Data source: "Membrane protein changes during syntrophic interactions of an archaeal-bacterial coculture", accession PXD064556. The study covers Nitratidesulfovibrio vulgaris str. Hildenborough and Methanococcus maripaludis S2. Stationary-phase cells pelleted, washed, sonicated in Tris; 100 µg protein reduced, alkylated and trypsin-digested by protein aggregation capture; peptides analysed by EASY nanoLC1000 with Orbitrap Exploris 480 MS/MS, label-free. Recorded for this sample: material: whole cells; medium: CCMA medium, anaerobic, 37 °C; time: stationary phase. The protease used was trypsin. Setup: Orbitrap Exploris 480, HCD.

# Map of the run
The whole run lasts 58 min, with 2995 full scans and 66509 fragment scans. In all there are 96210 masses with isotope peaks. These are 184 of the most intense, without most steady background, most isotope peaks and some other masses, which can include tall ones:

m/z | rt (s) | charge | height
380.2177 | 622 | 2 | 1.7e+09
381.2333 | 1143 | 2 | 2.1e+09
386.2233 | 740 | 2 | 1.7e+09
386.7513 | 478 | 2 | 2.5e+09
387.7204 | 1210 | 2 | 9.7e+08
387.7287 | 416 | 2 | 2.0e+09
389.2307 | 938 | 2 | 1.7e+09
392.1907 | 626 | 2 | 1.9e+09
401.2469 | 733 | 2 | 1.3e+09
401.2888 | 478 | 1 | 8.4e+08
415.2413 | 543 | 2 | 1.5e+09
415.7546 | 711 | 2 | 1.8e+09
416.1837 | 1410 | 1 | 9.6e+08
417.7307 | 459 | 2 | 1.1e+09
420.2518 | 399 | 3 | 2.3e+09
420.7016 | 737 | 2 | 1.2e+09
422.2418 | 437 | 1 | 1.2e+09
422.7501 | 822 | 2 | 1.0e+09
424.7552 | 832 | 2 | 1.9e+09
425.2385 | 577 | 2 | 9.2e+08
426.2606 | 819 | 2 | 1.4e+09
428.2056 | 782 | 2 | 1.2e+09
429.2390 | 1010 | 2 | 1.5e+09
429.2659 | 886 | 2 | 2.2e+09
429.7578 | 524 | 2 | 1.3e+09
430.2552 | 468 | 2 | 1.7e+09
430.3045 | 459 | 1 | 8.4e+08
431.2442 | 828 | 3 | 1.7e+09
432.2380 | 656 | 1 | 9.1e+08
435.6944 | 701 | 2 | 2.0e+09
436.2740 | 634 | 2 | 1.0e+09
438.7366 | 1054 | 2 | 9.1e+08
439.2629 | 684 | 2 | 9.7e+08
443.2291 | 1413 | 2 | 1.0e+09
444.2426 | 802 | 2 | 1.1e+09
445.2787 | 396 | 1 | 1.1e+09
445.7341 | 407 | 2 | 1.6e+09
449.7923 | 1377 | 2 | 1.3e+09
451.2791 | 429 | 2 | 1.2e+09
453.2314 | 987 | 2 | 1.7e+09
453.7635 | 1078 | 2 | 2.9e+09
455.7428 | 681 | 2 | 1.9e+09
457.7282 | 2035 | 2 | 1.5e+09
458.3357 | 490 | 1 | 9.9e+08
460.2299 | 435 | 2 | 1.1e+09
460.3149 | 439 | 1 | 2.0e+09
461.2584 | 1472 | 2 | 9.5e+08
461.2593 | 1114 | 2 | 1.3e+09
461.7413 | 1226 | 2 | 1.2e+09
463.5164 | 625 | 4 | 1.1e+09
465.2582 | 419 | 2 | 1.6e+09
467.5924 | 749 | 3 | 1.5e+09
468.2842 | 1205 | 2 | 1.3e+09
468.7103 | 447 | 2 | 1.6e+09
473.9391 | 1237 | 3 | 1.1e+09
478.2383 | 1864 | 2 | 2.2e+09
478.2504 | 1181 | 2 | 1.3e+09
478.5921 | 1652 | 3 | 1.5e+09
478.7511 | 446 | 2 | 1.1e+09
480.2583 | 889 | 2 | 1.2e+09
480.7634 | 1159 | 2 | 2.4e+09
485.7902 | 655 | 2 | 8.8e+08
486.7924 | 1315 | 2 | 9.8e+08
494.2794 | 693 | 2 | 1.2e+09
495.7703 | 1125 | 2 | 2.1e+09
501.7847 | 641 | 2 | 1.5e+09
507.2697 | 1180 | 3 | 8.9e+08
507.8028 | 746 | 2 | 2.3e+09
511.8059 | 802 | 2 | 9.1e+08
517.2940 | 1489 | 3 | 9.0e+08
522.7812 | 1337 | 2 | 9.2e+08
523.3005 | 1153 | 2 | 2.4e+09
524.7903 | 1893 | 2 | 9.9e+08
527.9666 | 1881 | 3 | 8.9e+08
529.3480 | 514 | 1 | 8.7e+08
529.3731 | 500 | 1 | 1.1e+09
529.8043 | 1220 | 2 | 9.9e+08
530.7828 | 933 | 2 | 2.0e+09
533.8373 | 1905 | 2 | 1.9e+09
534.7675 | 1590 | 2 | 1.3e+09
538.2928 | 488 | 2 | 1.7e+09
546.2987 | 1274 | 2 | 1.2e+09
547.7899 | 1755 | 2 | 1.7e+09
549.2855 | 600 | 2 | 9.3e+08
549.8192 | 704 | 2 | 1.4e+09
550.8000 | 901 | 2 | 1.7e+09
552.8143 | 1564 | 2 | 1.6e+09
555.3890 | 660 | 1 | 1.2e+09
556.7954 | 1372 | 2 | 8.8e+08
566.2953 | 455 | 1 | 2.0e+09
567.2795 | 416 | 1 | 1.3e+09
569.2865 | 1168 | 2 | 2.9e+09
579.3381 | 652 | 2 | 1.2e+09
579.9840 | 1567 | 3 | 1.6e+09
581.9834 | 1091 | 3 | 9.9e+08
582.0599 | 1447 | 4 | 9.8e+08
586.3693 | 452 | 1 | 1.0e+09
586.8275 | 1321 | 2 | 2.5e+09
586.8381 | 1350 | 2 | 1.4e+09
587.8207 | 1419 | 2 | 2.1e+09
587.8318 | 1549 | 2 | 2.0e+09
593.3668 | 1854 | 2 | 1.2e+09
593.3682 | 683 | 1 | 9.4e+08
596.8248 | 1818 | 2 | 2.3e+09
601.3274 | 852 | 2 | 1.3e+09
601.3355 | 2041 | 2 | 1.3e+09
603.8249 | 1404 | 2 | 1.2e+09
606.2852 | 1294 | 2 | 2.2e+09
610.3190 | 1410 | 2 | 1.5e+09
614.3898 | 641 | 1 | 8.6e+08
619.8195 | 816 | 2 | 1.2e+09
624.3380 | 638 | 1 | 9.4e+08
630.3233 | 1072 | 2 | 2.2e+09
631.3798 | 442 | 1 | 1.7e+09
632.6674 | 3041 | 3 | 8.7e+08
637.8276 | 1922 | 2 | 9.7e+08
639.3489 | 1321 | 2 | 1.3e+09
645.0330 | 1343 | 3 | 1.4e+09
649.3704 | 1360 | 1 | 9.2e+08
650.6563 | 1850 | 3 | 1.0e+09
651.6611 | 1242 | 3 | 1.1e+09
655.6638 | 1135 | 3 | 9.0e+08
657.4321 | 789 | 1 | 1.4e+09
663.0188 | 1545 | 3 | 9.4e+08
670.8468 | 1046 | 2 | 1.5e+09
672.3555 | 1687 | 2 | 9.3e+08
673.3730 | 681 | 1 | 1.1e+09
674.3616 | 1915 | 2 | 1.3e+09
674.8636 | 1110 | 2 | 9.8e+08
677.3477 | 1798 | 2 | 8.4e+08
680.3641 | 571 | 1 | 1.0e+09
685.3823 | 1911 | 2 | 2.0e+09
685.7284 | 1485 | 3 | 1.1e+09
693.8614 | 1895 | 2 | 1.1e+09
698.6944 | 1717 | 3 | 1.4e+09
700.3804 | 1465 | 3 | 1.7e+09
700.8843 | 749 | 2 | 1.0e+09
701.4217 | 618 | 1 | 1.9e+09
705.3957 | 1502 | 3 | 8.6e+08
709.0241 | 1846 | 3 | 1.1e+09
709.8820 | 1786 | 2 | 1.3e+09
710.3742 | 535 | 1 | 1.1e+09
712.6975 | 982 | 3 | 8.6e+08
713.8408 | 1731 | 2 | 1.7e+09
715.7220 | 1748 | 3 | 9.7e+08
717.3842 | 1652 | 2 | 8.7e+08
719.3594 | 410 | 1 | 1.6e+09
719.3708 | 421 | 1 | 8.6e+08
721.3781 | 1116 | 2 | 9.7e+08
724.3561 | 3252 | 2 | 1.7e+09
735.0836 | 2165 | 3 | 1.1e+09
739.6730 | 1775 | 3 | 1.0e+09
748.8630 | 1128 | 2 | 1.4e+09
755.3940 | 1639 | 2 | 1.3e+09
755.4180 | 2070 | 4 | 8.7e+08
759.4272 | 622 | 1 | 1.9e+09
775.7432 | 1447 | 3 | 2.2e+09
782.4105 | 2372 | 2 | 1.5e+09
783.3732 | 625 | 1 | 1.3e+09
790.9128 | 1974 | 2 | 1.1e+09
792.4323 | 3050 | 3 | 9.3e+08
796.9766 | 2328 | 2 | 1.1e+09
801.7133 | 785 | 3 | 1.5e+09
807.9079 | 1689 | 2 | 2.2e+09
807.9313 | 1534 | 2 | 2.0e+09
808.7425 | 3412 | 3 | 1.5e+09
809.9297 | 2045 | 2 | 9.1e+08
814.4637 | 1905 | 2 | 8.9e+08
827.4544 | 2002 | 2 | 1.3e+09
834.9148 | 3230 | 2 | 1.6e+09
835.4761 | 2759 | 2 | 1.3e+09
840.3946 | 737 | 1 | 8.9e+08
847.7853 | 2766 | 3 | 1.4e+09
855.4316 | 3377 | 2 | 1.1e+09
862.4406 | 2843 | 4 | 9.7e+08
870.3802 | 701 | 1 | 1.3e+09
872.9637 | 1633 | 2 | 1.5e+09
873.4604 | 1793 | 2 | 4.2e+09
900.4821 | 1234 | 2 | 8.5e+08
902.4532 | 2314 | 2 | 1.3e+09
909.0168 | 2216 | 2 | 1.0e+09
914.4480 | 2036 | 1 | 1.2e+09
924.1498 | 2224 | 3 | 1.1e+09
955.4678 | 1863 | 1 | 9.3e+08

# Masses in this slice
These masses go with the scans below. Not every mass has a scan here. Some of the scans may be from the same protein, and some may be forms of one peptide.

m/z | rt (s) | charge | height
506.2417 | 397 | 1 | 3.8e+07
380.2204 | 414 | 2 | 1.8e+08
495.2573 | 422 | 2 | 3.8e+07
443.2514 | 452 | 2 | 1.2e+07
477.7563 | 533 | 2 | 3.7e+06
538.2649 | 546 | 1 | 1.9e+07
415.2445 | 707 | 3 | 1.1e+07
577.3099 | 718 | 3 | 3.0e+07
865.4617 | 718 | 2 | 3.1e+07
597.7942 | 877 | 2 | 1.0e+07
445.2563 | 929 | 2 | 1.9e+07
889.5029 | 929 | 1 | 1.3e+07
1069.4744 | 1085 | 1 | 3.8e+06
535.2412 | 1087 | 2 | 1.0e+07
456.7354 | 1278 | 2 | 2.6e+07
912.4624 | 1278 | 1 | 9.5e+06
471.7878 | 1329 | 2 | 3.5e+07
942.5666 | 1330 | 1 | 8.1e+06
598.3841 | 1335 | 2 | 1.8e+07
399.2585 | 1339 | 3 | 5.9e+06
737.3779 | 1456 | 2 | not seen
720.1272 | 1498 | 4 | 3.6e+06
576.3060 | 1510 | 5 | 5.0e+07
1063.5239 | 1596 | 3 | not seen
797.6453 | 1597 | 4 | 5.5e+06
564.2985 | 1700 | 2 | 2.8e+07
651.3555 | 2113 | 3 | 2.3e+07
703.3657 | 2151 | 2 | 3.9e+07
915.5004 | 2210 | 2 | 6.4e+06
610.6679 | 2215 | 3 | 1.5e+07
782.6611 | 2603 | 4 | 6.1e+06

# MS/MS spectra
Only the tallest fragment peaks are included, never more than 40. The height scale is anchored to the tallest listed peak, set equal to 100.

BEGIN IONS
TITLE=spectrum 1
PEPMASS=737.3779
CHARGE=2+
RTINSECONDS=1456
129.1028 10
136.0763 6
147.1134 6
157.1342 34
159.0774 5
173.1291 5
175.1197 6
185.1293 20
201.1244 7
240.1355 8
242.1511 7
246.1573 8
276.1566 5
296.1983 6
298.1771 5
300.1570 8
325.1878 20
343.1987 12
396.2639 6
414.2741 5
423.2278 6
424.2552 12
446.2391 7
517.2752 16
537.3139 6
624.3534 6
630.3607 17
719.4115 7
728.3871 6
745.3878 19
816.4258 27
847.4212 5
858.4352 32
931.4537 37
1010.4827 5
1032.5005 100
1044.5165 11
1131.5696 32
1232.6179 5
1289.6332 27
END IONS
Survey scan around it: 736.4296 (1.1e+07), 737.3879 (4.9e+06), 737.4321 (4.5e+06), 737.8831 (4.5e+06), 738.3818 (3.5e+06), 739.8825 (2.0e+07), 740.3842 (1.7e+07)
Suggested sequence: ALGTVTDADIAAEAR
Certainty: good, 90%
Close rivals: none found
Assignments:
  1032.50 y10
  931.45 y9
  157.13 a2
  1131.57 y11
  816.43 y8
  1289.63 y13
  185.13 b2
  325.19 b4-H2O
  745.39 y7
  630.36 y6
  517.28 y5
  424.26 b5-H2O
  343.20 b4
  300.16 internal ADI
  246.16 y2
  242.15 b3
  201.12 internal TV
  446.24 y4
  175.12 y1
  1232.62 y12
  173.13 internal TV-CO
  159.08 internal GT

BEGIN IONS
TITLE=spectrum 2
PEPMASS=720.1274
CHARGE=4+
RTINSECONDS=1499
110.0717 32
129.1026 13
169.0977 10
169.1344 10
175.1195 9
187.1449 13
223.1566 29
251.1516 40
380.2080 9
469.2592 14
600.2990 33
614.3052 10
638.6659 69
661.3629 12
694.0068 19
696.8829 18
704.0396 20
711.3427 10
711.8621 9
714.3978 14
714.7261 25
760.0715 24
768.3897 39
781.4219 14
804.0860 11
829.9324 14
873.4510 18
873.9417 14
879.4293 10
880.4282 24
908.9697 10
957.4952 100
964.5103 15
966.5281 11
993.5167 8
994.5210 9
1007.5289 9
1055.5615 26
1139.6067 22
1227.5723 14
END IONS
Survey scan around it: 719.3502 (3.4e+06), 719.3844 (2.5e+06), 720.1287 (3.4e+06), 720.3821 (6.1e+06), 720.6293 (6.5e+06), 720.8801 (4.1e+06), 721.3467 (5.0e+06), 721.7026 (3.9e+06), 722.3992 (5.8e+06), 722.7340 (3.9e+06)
Suggested sequence: HLFAMPAPVPASHEAPHEAIRFPAGAR
Certainty: good, 90%
Close rivals: none found
Assignments:
  957.50 y18++
  638.67 y18+++
  251.15 b2
  768.39 b7
  600.30 b5
  110.07 imm H
  223.16 a2
  1055.56 y20++
  760.07 y22+++
  1139.61 y22++
  704.04 y20+++
  873.45 y16++
  696.88 y13++
  964.51 b9
  829.93 y15++
  469.26 b4
  661.36 y12++
  908.97 y17++
  169.10 internal PA
  380.21 b3-H2O
  175.12 y1

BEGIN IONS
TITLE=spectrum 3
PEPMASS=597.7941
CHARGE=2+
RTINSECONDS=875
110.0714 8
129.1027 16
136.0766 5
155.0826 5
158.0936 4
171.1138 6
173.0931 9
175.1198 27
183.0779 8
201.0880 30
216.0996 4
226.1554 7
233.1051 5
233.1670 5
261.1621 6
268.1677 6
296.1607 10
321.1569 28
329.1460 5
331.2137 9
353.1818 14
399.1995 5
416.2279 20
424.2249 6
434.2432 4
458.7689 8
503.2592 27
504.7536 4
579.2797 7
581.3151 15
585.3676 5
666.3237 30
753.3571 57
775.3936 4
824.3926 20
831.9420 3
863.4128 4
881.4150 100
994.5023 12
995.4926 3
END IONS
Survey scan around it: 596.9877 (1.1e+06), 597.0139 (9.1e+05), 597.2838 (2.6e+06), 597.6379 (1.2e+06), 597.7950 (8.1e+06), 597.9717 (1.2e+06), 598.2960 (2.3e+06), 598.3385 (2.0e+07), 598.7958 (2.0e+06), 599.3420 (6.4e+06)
Suggested sequence: EAIGASYSPSGR
Certainty: firm, 99%
Close rivals: none found
Assignments:
  881.42 y9
  753.36 y7
  666.32 y6
  201.09 b2
  503.26 y5
  175.12 y1
  824.39 y8
  416.23 y4
  353.18 b4-H2O
  994.50 y10
  296.16 b3-H2O
  173.09 a2
  183.08 b2-H2O
  171.11 internal IG
  424.22 b5-H2O
  136.08 imm Y
  399.20 y4-NH3
  329.15 internal SPSG
  863.41 y9-H2O
  216.10 internal GAS
  158.09 y1-NH3

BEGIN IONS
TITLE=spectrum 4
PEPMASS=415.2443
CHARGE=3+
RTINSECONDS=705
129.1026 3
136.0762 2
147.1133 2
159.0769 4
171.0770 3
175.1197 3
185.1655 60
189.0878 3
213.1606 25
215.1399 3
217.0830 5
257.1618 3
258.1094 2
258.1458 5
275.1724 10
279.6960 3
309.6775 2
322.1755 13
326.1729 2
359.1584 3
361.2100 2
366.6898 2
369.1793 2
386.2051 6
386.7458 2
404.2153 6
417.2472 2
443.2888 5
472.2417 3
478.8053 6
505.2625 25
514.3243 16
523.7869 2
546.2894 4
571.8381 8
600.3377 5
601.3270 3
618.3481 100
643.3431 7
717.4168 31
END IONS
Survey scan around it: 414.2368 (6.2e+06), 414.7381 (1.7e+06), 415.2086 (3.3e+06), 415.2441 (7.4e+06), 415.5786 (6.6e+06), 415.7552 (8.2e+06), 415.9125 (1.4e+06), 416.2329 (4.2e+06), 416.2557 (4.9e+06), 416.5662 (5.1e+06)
Suggested sequence: TDAALVDKVRR
Certainty: good, 90%
Close rivals: none found
Assignments:
  514.32 y9++
  571.84 y10++
  478.81 y8++
  443.29 y7++
  217.08 b2
  472.24 b5
  175.12 y1
  279.70 y4++
  359.16 b4
  189.09 a2
  386.75 y6++
Probable co-eluting peptide: IVITEQK, charge 2, m/z 415.76; its peaks: y1 147.11, b2 213.16, y2 275.17, y3 404.22, y4 505.26, y5 618.35, y6 717.42

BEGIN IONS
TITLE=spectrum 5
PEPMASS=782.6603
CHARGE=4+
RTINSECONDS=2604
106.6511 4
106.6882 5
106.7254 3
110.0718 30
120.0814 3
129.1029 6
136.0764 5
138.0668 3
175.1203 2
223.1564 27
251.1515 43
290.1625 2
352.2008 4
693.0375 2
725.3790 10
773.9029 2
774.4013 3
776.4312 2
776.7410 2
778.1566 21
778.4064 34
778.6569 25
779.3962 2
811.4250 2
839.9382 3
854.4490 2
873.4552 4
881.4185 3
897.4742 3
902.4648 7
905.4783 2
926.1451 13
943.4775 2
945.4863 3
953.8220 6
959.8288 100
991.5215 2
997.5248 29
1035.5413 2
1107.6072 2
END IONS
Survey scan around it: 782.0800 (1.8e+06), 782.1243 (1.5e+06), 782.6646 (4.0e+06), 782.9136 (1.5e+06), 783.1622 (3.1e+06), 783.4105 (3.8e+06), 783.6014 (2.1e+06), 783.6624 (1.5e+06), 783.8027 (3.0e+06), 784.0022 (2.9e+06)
Suggested sequence: HLTASWLNEVLREEVREAIGASYSPSGR
Certainty: good, 90%
Close rivals: none found
Assignments:
  959.83 y26+++
  251.15 b2
  778.41 precursor-NH3++++
  110.07 imm H
  997.52 y27+++
  223.16 a2
  778.66 precursor-NH3++++ iso1
  778.16 precursor-H2O++++
  926.15 y25+++
  725.38 y14++
  902.46 y24+++
  136.08 imm Y
  873.46 y23+++
  352.20 b3
  881.42 y9
  839.94 b14++
  811.43 y22+++
  175.12 y1

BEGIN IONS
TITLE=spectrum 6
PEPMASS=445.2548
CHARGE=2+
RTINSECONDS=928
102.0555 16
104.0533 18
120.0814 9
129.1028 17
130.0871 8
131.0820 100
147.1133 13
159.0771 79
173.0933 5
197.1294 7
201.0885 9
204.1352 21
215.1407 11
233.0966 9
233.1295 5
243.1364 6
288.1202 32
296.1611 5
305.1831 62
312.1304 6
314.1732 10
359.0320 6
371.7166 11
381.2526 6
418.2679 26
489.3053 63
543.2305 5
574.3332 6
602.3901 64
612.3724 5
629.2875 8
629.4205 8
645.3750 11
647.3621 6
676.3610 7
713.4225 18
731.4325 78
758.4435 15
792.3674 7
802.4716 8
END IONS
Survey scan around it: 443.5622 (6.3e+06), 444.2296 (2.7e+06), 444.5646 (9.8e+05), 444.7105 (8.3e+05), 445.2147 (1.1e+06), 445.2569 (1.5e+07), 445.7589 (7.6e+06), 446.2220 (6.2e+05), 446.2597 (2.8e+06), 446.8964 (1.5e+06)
Suggested sequence: SAELAITGK
Certainty: firm, 99%
Close rivals: none found
Assignments:
  131.08 a2
  159.08 b2
  731.43 y7
  602.39 y6
  489.31 y5
  305.18 y3
  288.12 b3
  418.27 y4
  204.14 y2
  713.42 y7-H2O
  129.10 y1-H2O
  102.06 imm E
  147.11 y1
  215.14 internal IT
  314.17 internal AEL
  201.09 internal AE
  130.09 y1-NH3
  802.47 y8
  197.13 internal IT-H2O
  243.14 internal EL
  173.09 internal AE-CO
  296.16 internal AEL-H2O

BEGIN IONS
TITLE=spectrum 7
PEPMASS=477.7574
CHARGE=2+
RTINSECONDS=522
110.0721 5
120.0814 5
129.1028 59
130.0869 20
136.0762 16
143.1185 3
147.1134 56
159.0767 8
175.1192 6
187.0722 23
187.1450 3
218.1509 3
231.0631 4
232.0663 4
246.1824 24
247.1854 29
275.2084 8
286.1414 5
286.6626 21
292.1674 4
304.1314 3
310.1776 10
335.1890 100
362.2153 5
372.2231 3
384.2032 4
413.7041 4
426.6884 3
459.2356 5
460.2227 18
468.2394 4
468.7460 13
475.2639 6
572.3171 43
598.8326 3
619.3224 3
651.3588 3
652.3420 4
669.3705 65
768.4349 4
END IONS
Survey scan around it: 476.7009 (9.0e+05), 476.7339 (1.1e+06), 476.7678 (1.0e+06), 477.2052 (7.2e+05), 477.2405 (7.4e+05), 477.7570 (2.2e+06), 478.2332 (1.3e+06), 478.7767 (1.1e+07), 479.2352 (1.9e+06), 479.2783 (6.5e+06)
Suggested sequence: GEVPPGTAAR
Certainty: firm, 99%
Close rivals: none found
Assignments:
  335.19 y7++
  669.37 y7
  572.32 y6
  187.07 b2
  286.66 y6++
  468.75 precursor-H2O++
  159.08 a2
  175.12 y1
  475.26 y5
  286.14 b3
  768.43 y8
  652.34 y7-NH3
  651.36 y7-H2O

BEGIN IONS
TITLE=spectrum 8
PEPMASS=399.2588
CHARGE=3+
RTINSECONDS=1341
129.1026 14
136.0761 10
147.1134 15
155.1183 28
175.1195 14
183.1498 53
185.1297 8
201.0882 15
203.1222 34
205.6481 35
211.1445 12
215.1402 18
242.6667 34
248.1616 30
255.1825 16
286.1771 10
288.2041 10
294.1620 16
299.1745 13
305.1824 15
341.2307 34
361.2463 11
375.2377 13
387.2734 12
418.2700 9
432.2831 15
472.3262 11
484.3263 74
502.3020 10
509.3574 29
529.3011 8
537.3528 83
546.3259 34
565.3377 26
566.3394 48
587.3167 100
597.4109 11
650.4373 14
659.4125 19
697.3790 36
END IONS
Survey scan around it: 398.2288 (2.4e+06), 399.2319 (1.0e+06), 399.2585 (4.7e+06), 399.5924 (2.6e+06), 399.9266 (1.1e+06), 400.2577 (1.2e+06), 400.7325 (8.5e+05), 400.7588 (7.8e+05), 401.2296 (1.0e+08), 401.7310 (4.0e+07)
Suggested sequence: LRAPVLNAITK
Certainty: firm, 99%
Close rivals: none found
Assignments:
  537.35 b5
  341.23 b3
  546.33 y5
  248.16 y2
  509.36 a5
  659.41 y6
  432.28 y4
  147.11 y1
  650.44 b6
  129.10 y1-H2O
  299.17 internal LNA
  361.25 y3
  286.18 internal AIT
  529.30 y5-NH3

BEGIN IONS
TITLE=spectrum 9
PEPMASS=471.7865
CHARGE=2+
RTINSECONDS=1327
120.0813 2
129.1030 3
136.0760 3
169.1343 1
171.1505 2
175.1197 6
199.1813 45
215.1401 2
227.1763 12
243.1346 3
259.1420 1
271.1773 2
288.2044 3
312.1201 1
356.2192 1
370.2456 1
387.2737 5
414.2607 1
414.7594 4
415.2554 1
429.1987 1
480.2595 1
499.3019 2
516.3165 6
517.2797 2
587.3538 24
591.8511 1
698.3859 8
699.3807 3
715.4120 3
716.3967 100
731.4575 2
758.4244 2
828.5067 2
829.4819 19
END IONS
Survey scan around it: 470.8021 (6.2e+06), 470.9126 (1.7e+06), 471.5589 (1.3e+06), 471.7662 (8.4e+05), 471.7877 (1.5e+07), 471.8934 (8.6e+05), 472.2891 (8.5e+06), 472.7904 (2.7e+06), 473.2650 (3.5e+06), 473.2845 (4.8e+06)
Suggested sequence: IIEAEVLR
Certainty: firm, 99%
Close rivals: none found
Assignments:
  716.40 y6
  199.18 a2
  587.35 y5
  829.48 y7
  227.18 b2
  698.39 y6-H2O
  175.12 y1
  516.32 y4
  387.27 y3
  243.13 internal IE
  288.20 y2
  215.14 internal IE-CO
  271.18 y2-NH3
  356.22 b3
  429.20 internal EAEV
  370.25 y3-NH3

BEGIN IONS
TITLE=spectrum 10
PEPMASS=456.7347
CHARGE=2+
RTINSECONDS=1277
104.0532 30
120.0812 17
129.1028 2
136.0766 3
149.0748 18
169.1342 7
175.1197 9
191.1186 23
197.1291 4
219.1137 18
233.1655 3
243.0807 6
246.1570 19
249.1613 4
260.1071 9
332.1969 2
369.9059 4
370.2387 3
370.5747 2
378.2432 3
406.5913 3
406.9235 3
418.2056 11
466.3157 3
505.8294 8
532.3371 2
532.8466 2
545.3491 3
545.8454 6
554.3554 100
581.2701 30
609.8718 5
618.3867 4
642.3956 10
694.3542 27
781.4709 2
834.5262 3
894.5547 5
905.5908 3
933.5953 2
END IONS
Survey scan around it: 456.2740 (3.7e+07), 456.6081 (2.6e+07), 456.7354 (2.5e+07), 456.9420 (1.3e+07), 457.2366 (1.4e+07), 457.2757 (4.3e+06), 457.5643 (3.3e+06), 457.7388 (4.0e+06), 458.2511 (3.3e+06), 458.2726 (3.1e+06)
Suggested sequence: AFLYGDAR
Certainty: firm, 99%
Close rivals: none found
Assignments:
  581.27 y5
  694.35 y6
  191.12 a2
  246.16 y2
  219.11 b2
  120.08 imm F
  418.21 y4
  175.12 y1
  136.08 imm Y
  332.20 b3

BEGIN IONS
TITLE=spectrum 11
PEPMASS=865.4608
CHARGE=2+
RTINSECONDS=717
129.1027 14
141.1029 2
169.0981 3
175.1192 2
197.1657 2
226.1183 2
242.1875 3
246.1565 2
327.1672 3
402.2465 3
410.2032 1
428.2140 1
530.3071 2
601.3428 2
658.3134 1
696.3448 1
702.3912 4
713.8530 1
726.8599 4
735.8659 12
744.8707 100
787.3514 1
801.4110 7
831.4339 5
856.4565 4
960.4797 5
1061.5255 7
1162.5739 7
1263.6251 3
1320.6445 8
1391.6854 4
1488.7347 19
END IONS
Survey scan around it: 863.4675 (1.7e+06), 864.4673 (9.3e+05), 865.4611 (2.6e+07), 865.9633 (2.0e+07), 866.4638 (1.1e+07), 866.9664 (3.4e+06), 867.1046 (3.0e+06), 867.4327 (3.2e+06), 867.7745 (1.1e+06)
Suggested sequence: KIPAGTTTEETAQGVAR
Certainty: firm, 99%
Close rivals: none found
Assignments:
  744.87 y15++
  1488.73 y15
  735.87 y15-H2O++
  1320.64 y13
  1061.53 y10
  1162.57 y11
  801.41 y16++
  960.48 y9
  831.43 y8
  702.39 y7
  856.46 precursor-H2O++
  1391.69 y14
  327.17 internal PAGT
  1263.63 y12
  242.19 b2
  169.10 internal PA
  402.25 y4
  141.10 internal PA-CO
  601.34 y6
  530.31 y5
  246.16 y2
  226.12 internal PAG
  175.12 y1
  428.21 internal PAGTT
  696.34 y14++

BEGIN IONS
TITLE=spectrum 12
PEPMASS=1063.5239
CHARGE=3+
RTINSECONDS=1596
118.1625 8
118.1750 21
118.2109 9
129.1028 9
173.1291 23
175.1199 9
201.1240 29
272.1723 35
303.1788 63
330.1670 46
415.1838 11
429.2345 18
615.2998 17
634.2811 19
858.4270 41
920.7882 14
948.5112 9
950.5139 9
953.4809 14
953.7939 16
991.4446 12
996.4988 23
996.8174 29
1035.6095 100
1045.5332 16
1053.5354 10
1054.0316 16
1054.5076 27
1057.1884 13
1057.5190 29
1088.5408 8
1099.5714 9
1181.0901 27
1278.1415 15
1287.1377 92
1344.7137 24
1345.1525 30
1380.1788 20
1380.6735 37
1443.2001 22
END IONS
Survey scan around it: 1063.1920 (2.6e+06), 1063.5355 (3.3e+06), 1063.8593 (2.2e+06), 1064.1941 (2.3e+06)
Suggested sequence: TVEVADPDGKAHLVVAWRHDLEDESDQR picked at isotope +1
Certainty: good, 90%
Close rivals: none found
Assignments:
  1287.14 y22++
  303.18 y2
  330.17 b3
  1380.67 y24++ iso1
  1057.52 precursor-NH3+++
  201.12 b2
  1181.09 y20++
  173.13 a2
  1443.20 b26++
  1380.18 y24++
  634.28 y5
  429.23 b4
  615.30 b6
  1278.14 y22-H2O++
  1057.19 precursor-H2O+++
  991.44 y8
  415.18 internal EVAD
  175.12 y1
  1088.54 y18++

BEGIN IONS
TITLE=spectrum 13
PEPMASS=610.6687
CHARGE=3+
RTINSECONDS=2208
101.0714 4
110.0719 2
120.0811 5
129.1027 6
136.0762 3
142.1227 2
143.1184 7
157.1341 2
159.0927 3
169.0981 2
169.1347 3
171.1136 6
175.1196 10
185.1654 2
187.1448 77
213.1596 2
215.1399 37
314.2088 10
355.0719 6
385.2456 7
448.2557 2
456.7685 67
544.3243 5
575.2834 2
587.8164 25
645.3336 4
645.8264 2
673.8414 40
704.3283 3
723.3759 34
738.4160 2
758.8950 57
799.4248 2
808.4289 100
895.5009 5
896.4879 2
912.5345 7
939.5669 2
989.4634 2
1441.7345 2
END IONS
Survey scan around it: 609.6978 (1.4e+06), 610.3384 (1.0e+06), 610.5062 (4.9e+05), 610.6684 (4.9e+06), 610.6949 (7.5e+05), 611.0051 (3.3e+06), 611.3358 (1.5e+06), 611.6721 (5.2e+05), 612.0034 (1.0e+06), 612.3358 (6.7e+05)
Suggested sequence: TIVAVGDFDPERLIER
Certainty: firm, 99%
Close rivals: none found
Assignments:
  808.43 y14++
  187.14 a2
  456.77 y7++
  758.90 y13++
  673.84 y11++
  215.14 b2
  723.38 y12++
  587.82 y9++
  314.21 b3
  175.12 y1
  912.53 y7
  143.12 internal VA-CO
  385.25 b4
  171.11 internal VA
  120.08 imm F
  895.50 y7-NH3
  645.33 y10++
  448.26 y7-NH3++
  185.17 internal IV-CO
  738.42 internal PERLIE
  799.42 y14-H2O++
  213.16 internal IV

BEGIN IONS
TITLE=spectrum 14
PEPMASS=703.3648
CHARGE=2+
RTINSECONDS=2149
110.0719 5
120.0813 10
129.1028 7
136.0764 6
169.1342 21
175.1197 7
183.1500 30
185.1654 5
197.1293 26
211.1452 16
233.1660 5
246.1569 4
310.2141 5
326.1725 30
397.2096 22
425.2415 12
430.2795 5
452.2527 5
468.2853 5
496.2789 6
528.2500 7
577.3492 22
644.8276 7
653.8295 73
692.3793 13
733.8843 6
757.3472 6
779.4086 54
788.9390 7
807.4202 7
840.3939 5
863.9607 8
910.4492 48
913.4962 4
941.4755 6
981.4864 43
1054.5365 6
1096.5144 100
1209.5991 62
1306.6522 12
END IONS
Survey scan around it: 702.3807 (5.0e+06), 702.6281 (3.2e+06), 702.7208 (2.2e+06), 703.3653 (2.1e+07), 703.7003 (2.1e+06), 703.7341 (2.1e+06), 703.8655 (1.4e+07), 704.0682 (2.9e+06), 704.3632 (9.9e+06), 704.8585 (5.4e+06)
Suggested sequence: VPLDAMSDFALAR
Certainty: firm, 99%
Close rivals: none found
Assignments:
  1096.51 y10
  653.83 y12++
  1209.60 y11
  779.41 y7
  910.45 y8
  981.49 y9
  326.17 internal PLD
  183.15 internal PL-CO
  197.13 b2
  577.35 y5
  397.21 internal PLDA
  169.13 a2
  211.15 internal PL
  692.38 y6
  1306.65 y12
  425.24 b4
  120.08 imm F
  175.12 y1
  528.25 internal PLDAM
  644.83 y12-H2O++
  496.28 b5
  468.29 a5
  310.21 b3
  430.28 y4
  246.16 y2

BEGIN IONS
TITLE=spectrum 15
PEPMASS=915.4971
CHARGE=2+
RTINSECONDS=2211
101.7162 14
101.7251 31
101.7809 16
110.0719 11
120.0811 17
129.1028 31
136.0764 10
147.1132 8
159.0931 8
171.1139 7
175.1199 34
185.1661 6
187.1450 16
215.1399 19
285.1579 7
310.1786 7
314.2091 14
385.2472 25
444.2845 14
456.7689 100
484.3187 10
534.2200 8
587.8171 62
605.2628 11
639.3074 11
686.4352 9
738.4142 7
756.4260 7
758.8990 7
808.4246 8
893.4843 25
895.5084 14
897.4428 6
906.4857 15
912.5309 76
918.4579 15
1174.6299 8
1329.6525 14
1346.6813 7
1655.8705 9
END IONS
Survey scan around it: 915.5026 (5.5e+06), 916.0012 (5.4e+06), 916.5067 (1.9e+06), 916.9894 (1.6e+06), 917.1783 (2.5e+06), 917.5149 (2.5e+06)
The same neutral mass as scan 13, in a different charge state and at about the same time. Shared peaks include that scan's b2, b3, b4, y1, y7, y9++, y13++ and y14++.
Suggested sequence: TIVAVGDFDPERLIER
Certainty: firm, 99%
Close rivals: none found
Assignments:
  912.53 y7
  587.82 y9++
  175.12 y1
  385.25 b4
  215.14 b2
  120.08 imm F
  187.15 a2
  906.49 precursor-H2O++
  918.46 b9
  1329.65 y11-NH3
  314.21 b3
  895.51 y7-NH3
  484.32 b5
  1655.87 b15
  686.44 y5
  1174.63 y9
  808.42 y14++
  758.90 y13++
  171.11 internal VA
  1346.68 y11
  738.41 internal PERLIE

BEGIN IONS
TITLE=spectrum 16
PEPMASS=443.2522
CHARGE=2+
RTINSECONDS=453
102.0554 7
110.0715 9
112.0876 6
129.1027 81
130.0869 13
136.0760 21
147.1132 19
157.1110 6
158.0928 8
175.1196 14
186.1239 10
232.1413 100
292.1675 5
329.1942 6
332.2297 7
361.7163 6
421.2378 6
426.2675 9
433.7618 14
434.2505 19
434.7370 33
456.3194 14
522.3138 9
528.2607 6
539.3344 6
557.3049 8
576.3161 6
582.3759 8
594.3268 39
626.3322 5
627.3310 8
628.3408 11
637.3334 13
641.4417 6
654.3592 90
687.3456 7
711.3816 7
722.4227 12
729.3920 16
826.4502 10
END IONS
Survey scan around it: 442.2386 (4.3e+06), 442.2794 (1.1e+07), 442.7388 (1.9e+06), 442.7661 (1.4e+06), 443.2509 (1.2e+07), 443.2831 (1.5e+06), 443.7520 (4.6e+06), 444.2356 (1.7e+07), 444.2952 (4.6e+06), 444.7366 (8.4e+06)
Suggested sequence: RTAPLDGR
Certainty: firm, 99%
Close rivals: none found
Assignments:
  232.14 y2
  654.36 b6
  434.74 precursor-NH3++
  729.39 y7
  175.12 y1
  637.33 b6-NH3
  628.34 y6
  557.30 y5
  158.09 y1-NH3
  711.38 b7
  539.33 b5
  329.19 b3
  112.09 imm R-NH3

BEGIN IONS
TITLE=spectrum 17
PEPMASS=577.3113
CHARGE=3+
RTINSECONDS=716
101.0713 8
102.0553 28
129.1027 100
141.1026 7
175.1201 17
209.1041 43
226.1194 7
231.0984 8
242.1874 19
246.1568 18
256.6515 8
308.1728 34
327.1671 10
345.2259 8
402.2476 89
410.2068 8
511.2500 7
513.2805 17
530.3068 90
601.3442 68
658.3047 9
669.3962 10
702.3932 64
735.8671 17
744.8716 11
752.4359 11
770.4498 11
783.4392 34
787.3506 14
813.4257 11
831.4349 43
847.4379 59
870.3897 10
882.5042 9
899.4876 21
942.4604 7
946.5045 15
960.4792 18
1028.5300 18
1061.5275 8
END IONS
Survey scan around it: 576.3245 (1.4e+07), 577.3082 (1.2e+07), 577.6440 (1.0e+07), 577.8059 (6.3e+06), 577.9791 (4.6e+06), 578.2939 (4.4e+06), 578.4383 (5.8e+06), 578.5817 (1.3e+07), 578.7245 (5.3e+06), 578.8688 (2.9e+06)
The same neutral mass as scan 11, at another charge and at about the same time. Recurring here: scan 11's y4, y5, y6, y7, y8, y9, y10 and y15++.
Suggested sequence: KIPAGTTTEETAQGVAR
Certainty: firm, 99%
Close rivals: none found
Assignments:
  530.31 y5
  402.25 y4
  601.34 y6
  702.39 y7
  831.43 y8
  102.06 imm E
  899.49 b9
  242.19 b2
  960.48 y9
  1028.53 b10
  246.16 y2
  735.87 y15-H2O++
  513.28 y5-NH3
  175.12 y1
  770.45 b8
  752.44 b8-H2O
  744.87 y15++
  813.43 y8-H2O
  327.17 internal PAGT
  669.40 b7
  345.23 y3
  1061.53 y10
  101.07 imm Q
  231.10 internal TE
  226.12 internal PAG
  942.46 y9-H2O

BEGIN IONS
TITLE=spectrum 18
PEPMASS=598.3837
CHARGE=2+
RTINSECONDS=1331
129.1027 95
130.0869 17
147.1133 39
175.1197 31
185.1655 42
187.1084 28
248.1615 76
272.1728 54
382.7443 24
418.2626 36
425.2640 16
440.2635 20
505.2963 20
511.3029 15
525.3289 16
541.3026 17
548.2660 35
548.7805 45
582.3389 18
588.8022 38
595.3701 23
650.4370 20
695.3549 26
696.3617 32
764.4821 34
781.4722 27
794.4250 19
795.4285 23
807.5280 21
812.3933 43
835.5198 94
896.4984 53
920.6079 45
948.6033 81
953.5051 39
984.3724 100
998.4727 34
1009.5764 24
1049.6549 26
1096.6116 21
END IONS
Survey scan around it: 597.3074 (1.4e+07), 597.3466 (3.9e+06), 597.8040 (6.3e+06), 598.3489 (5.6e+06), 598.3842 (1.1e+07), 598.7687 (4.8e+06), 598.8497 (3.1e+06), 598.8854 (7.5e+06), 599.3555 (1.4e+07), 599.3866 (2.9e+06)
The same neutral mass as scan 8, at another charge and at about the same time. Recurring here: that scan's b6, y1 and y2.
Suggested sequence: LRAPVLNAITK
Certainty: firm, 99%
Close rivals: none found
Assignments:
  129.10 y1-H2O
  835.52 b8
  948.60 b9
  248.16 y2
  920.61 a9
  147.11 y1
  418.26 b8++
  764.48 b7
  1049.65 b10
  382.74 b7++
  807.53 a8
  650.44 b6
  130.09 y1-NH3
  525.33 b10++

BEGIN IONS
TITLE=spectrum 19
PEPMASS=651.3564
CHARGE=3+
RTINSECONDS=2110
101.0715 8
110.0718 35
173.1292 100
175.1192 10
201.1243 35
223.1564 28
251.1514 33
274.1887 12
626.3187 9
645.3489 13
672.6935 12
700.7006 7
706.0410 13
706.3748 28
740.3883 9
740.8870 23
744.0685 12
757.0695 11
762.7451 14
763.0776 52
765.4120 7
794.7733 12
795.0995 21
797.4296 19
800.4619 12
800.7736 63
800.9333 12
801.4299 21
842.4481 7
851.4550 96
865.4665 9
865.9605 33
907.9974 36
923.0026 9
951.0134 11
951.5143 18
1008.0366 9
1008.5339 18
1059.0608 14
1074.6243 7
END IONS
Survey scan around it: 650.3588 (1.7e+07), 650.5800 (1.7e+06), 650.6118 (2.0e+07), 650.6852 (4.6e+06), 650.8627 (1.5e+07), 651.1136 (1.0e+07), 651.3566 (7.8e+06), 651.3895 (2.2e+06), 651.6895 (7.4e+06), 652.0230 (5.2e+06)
Suggested sequence: HLTASWLNEVLREEVR
Certainty: good, 90%
Close rivals: none found
Assignments:
  851.46 y14++
  908.00 y15++
  110.07 imm H
  251.15 b2
  223.16 a2
  801.43 y13++ iso1
  645.35 precursor-H2O+++
  274.19 y2
  800.93 y13++
  175.12 y1
  765.41 y12++
  842.45 y14-H2O++

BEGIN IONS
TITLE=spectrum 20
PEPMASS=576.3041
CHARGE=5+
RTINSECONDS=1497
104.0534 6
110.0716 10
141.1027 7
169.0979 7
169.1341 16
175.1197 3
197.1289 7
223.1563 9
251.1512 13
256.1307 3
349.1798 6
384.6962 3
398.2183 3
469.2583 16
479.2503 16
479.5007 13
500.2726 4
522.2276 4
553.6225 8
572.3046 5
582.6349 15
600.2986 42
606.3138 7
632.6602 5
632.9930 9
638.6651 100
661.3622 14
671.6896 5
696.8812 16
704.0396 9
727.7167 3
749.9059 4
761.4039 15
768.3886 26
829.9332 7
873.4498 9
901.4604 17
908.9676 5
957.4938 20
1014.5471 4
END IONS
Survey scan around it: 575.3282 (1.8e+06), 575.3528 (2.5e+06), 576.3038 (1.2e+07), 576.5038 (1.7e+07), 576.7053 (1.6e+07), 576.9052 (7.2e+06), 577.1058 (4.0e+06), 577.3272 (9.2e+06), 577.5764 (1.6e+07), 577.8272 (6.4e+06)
Same neutral mass as scan 2, at another charge and at about the same time. Shared peaks include that scan's y12++, y13++, y15++, y16++, y17++, y18++, y18+++ and y20+++.
Suggested sequence: HLFAMPAPVPASHEAPHEAIRFPAGAR
Certainty: firm, 99%
Close rivals: none found
Assignments:
  638.67 y18+++
  600.30 b5
  768.39 b7
  957.49 y18++
  469.26 b4
  169.13 internal PV-CO
  696.88 y13++
  761.40 y14++
  582.63 y16+++
  661.36 y12++
  251.15 b2
  110.07 imm H
  223.16 a2
  873.45 y16++
  704.04 y20+++
  553.62 y15+++
  829.93 y15++
  197.13 internal PV
  141.10 internal PA-CO
  606.31 y17+++
  169.10 internal PA
  104.05 imm M
  349.18 b6++
  671.69 y19+++
  908.97 y17++
  572.30 a5
  727.72 y21+++
  175.12 y1
  256.13 internal PAS
  398.22 b3
  384.70 b7++

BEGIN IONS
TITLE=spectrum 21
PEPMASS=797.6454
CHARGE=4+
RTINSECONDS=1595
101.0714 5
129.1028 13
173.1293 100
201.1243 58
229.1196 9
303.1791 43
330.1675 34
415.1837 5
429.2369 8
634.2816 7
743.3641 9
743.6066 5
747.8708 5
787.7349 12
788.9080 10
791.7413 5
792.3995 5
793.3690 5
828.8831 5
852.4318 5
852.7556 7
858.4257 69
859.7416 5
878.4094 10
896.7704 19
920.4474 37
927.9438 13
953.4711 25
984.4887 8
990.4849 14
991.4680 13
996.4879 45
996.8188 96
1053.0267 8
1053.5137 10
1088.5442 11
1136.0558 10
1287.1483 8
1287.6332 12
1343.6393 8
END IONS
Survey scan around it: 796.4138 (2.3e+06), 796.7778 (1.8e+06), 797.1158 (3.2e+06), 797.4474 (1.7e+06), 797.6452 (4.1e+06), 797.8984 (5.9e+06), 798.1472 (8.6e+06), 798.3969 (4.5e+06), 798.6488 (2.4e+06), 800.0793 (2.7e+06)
Suggested sequence: TVEVADPDGKAHLVVAWRHDLEDESDQR
Certainty: firm, 99%
Close rivals: none found
Assignments:
  173.13 a2
  996.82 y26+++ iso1
  858.43 y22+++
  201.12 b2
  996.49 y26+++
  303.18 y2
  920.45 y24+++
  330.17 b3
  953.47 y25+++
  896.77 y23+++
  927.94 y15++
  787.73 y20+++
  1088.54 y18++
  878.41 y14++
  229.12 internal VE
  1287.15 y22++
  429.24 b4
  984.49 y16++
  1053.03 y17++
  634.28 y5
  828.88 y13++
  793.37 y12++
  415.18 y10+++
  101.07 imm Q

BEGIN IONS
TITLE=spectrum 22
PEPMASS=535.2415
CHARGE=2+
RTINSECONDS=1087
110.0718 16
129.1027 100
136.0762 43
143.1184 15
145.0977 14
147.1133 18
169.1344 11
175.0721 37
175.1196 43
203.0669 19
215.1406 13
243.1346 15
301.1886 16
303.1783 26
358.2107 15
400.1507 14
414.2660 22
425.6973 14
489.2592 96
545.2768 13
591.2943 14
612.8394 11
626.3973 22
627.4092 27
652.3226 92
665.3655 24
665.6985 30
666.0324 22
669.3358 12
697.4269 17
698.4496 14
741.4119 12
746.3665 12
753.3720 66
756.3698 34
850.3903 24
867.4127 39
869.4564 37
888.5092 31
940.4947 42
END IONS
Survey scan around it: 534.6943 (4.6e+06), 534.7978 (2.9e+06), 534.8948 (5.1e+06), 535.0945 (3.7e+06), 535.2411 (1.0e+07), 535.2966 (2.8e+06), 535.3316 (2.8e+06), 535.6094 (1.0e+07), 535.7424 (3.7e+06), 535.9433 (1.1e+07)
Suggested sequence: DSNTYWQR
Certainty: firm, 99%
Close rivals: none found
Assignments:
  489.26 y3
  652.32 y4
  753.37 y5
  136.08 imm Y
  175.12 y1
  867.41 y6
  175.07 a2
  303.18 y2
  850.39 y6-NH3
  203.07 b2
  400.15 b4-H2O
  425.70 y6-NH3++
Probable co-eluting peptide: KALSSFYPR, charge 2, m/z 534.80; its peaks: y5 669.34, y6 756.37, y7 869.46, y8 940.49

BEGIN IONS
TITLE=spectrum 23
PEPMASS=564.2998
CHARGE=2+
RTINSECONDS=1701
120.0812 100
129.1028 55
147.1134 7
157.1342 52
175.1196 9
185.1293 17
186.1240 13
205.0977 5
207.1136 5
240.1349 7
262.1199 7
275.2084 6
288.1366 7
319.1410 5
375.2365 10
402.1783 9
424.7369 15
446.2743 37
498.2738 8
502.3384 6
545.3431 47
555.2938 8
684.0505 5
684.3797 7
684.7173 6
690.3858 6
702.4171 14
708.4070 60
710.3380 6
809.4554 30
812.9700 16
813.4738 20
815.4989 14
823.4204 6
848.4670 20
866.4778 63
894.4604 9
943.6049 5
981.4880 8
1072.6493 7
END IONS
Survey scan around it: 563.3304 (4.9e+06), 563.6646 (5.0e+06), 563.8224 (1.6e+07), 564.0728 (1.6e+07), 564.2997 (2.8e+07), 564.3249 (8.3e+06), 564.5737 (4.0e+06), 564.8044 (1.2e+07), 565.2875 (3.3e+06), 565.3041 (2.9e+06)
Suggested sequence: GGFGTYVASIR
Certainty: firm, 99%
Close rivals: none found
Assignments:
  120.08 imm F
  866.48 y8
  708.41 y6
  545.34 y5
  446.27 y4
  809.46 y7
  848.47 y8-H2O
  424.74 y8-H2O++
  375.24 y3
  175.12 y1
  402.18 b5-H2O
  555.29 precursor-H2O++
  498.27 y9-H2O++
  262.12 b3
  205.10 internal GF
  319.14 b4
Probable co-eluting peptide: FSALEEFGTK, charge 2, m/z 564.79; its peaks: y1 147.11, y6 710.34, y7 823.42, y8 894.46, y9 981.49

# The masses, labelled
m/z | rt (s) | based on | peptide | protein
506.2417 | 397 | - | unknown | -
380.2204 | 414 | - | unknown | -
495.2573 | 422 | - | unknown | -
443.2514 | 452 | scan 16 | RTAPLDGR | Peptidase, M16 family, putative (Q729H2)
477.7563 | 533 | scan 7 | GEVPPGTAAR | Peptidase, M16 family, putative (Q729H2)
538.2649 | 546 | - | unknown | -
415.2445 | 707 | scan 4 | TDAALVDKVRR | Peptidase, M16 family, putative (Q729H2)
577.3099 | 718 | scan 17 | KIPAGTTTEETAQGVAR | Peptidase, M16 family, putative (Q729H2)
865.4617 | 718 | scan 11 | KIPAGTTTEETAQGVAR | Peptidase, M16 family, putative (Q729H2)
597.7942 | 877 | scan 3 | EAIGASYSPSGR | Peptidase, M16 family, putative (Q729H2)
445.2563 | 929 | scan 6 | SAELAITGK | Peptidase, M16 family, putative (Q729H2)
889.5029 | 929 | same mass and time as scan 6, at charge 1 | SAELAITGK | Peptidase, M16 family, putative (Q729H2)
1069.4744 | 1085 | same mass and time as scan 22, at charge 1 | DSNTYWQR | Peptidase, M16 family, putative (Q729H2)
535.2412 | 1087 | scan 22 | DSNTYWQR | Peptidase, M16 family, putative (Q729H2)
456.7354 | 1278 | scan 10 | AFLYGDAR | Peptidase, M16 family, putative (Q729H2)
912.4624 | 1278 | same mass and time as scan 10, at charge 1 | AFLYGDAR | Peptidase, M16 family, putative (Q729H2)
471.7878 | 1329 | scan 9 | IIEAEVLR | Peptidase, M16 family, putative (Q729H2)
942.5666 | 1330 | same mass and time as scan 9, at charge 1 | IIEAEVLR | Peptidase, M16 family, putative (Q729H2)
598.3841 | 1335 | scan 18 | LRAPVLNAITK | Peptidase, M16 family, putative (Q729H2)
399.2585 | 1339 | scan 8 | LRAPVLNAITK | Peptidase, M16 family, putative (Q729H2)
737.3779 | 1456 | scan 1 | ALGTVTDADIAAEAR | Peptidase, M16 family, putative (Q729H2)
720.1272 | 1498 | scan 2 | HLFAMPAPVPASHEAPHEAIRFPAGAR | Peptidase, M16 family, putative (Q729H2)
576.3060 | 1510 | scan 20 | HLFAMPAPVPASHEAPHEAIRFPAGAR | Peptidase, M16 family, putative (Q729H2)
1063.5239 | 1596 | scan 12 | TVEVADPDGKAHLVVAWRHDLEDESDQR picked at isotope +1 | Peptidase, M16 family, putative (Q729H2)
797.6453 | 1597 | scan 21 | TVEVADPDGKAHLVVAWRHDLEDESDQR | Peptidase, M16 family, putative (Q729H2)
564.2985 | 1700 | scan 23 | GGFGTYVASIR | Peptidase, M16 family, putative (Q729H2)
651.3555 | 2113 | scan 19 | HLTASWLNEVLREEVR | Peptidase, M16 family, putative (Q729H2)
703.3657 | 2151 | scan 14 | VPLDAMSDFALAR | Peptidase, M16 family, putative (Q729H2)
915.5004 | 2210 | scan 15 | TIVAVGDFDPERLIER | Peptidase, M16 family, putative (Q729H2)
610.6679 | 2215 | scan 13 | TIVAVGDFDPERLIER | Peptidase, M16 family, putative (Q729H2)
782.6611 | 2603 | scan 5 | HLTASWLNEVLREEVREAIGASYSPSGR | Peptidase, M16 family, putative (Q729H2)

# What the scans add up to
- Scans 1, 2, 3, 4, 5, 6, 7, 8, 9, 10, 11, 12, 13, 14, 15, 16, 17, 18, 19, 20, 21, 22 and 23: 18 peptides of Peptidase, M16 family, putative (DVU_2379, Q729H2, Nitratidesulfovibrio vulgaris). These scans cover residues 704-719, 724-736, 743-758, 761-787, 789-816, 822-849, 857-878, 890-910, 913-928, 942-956, 963-971 and 989-1005 of its 1005 residues.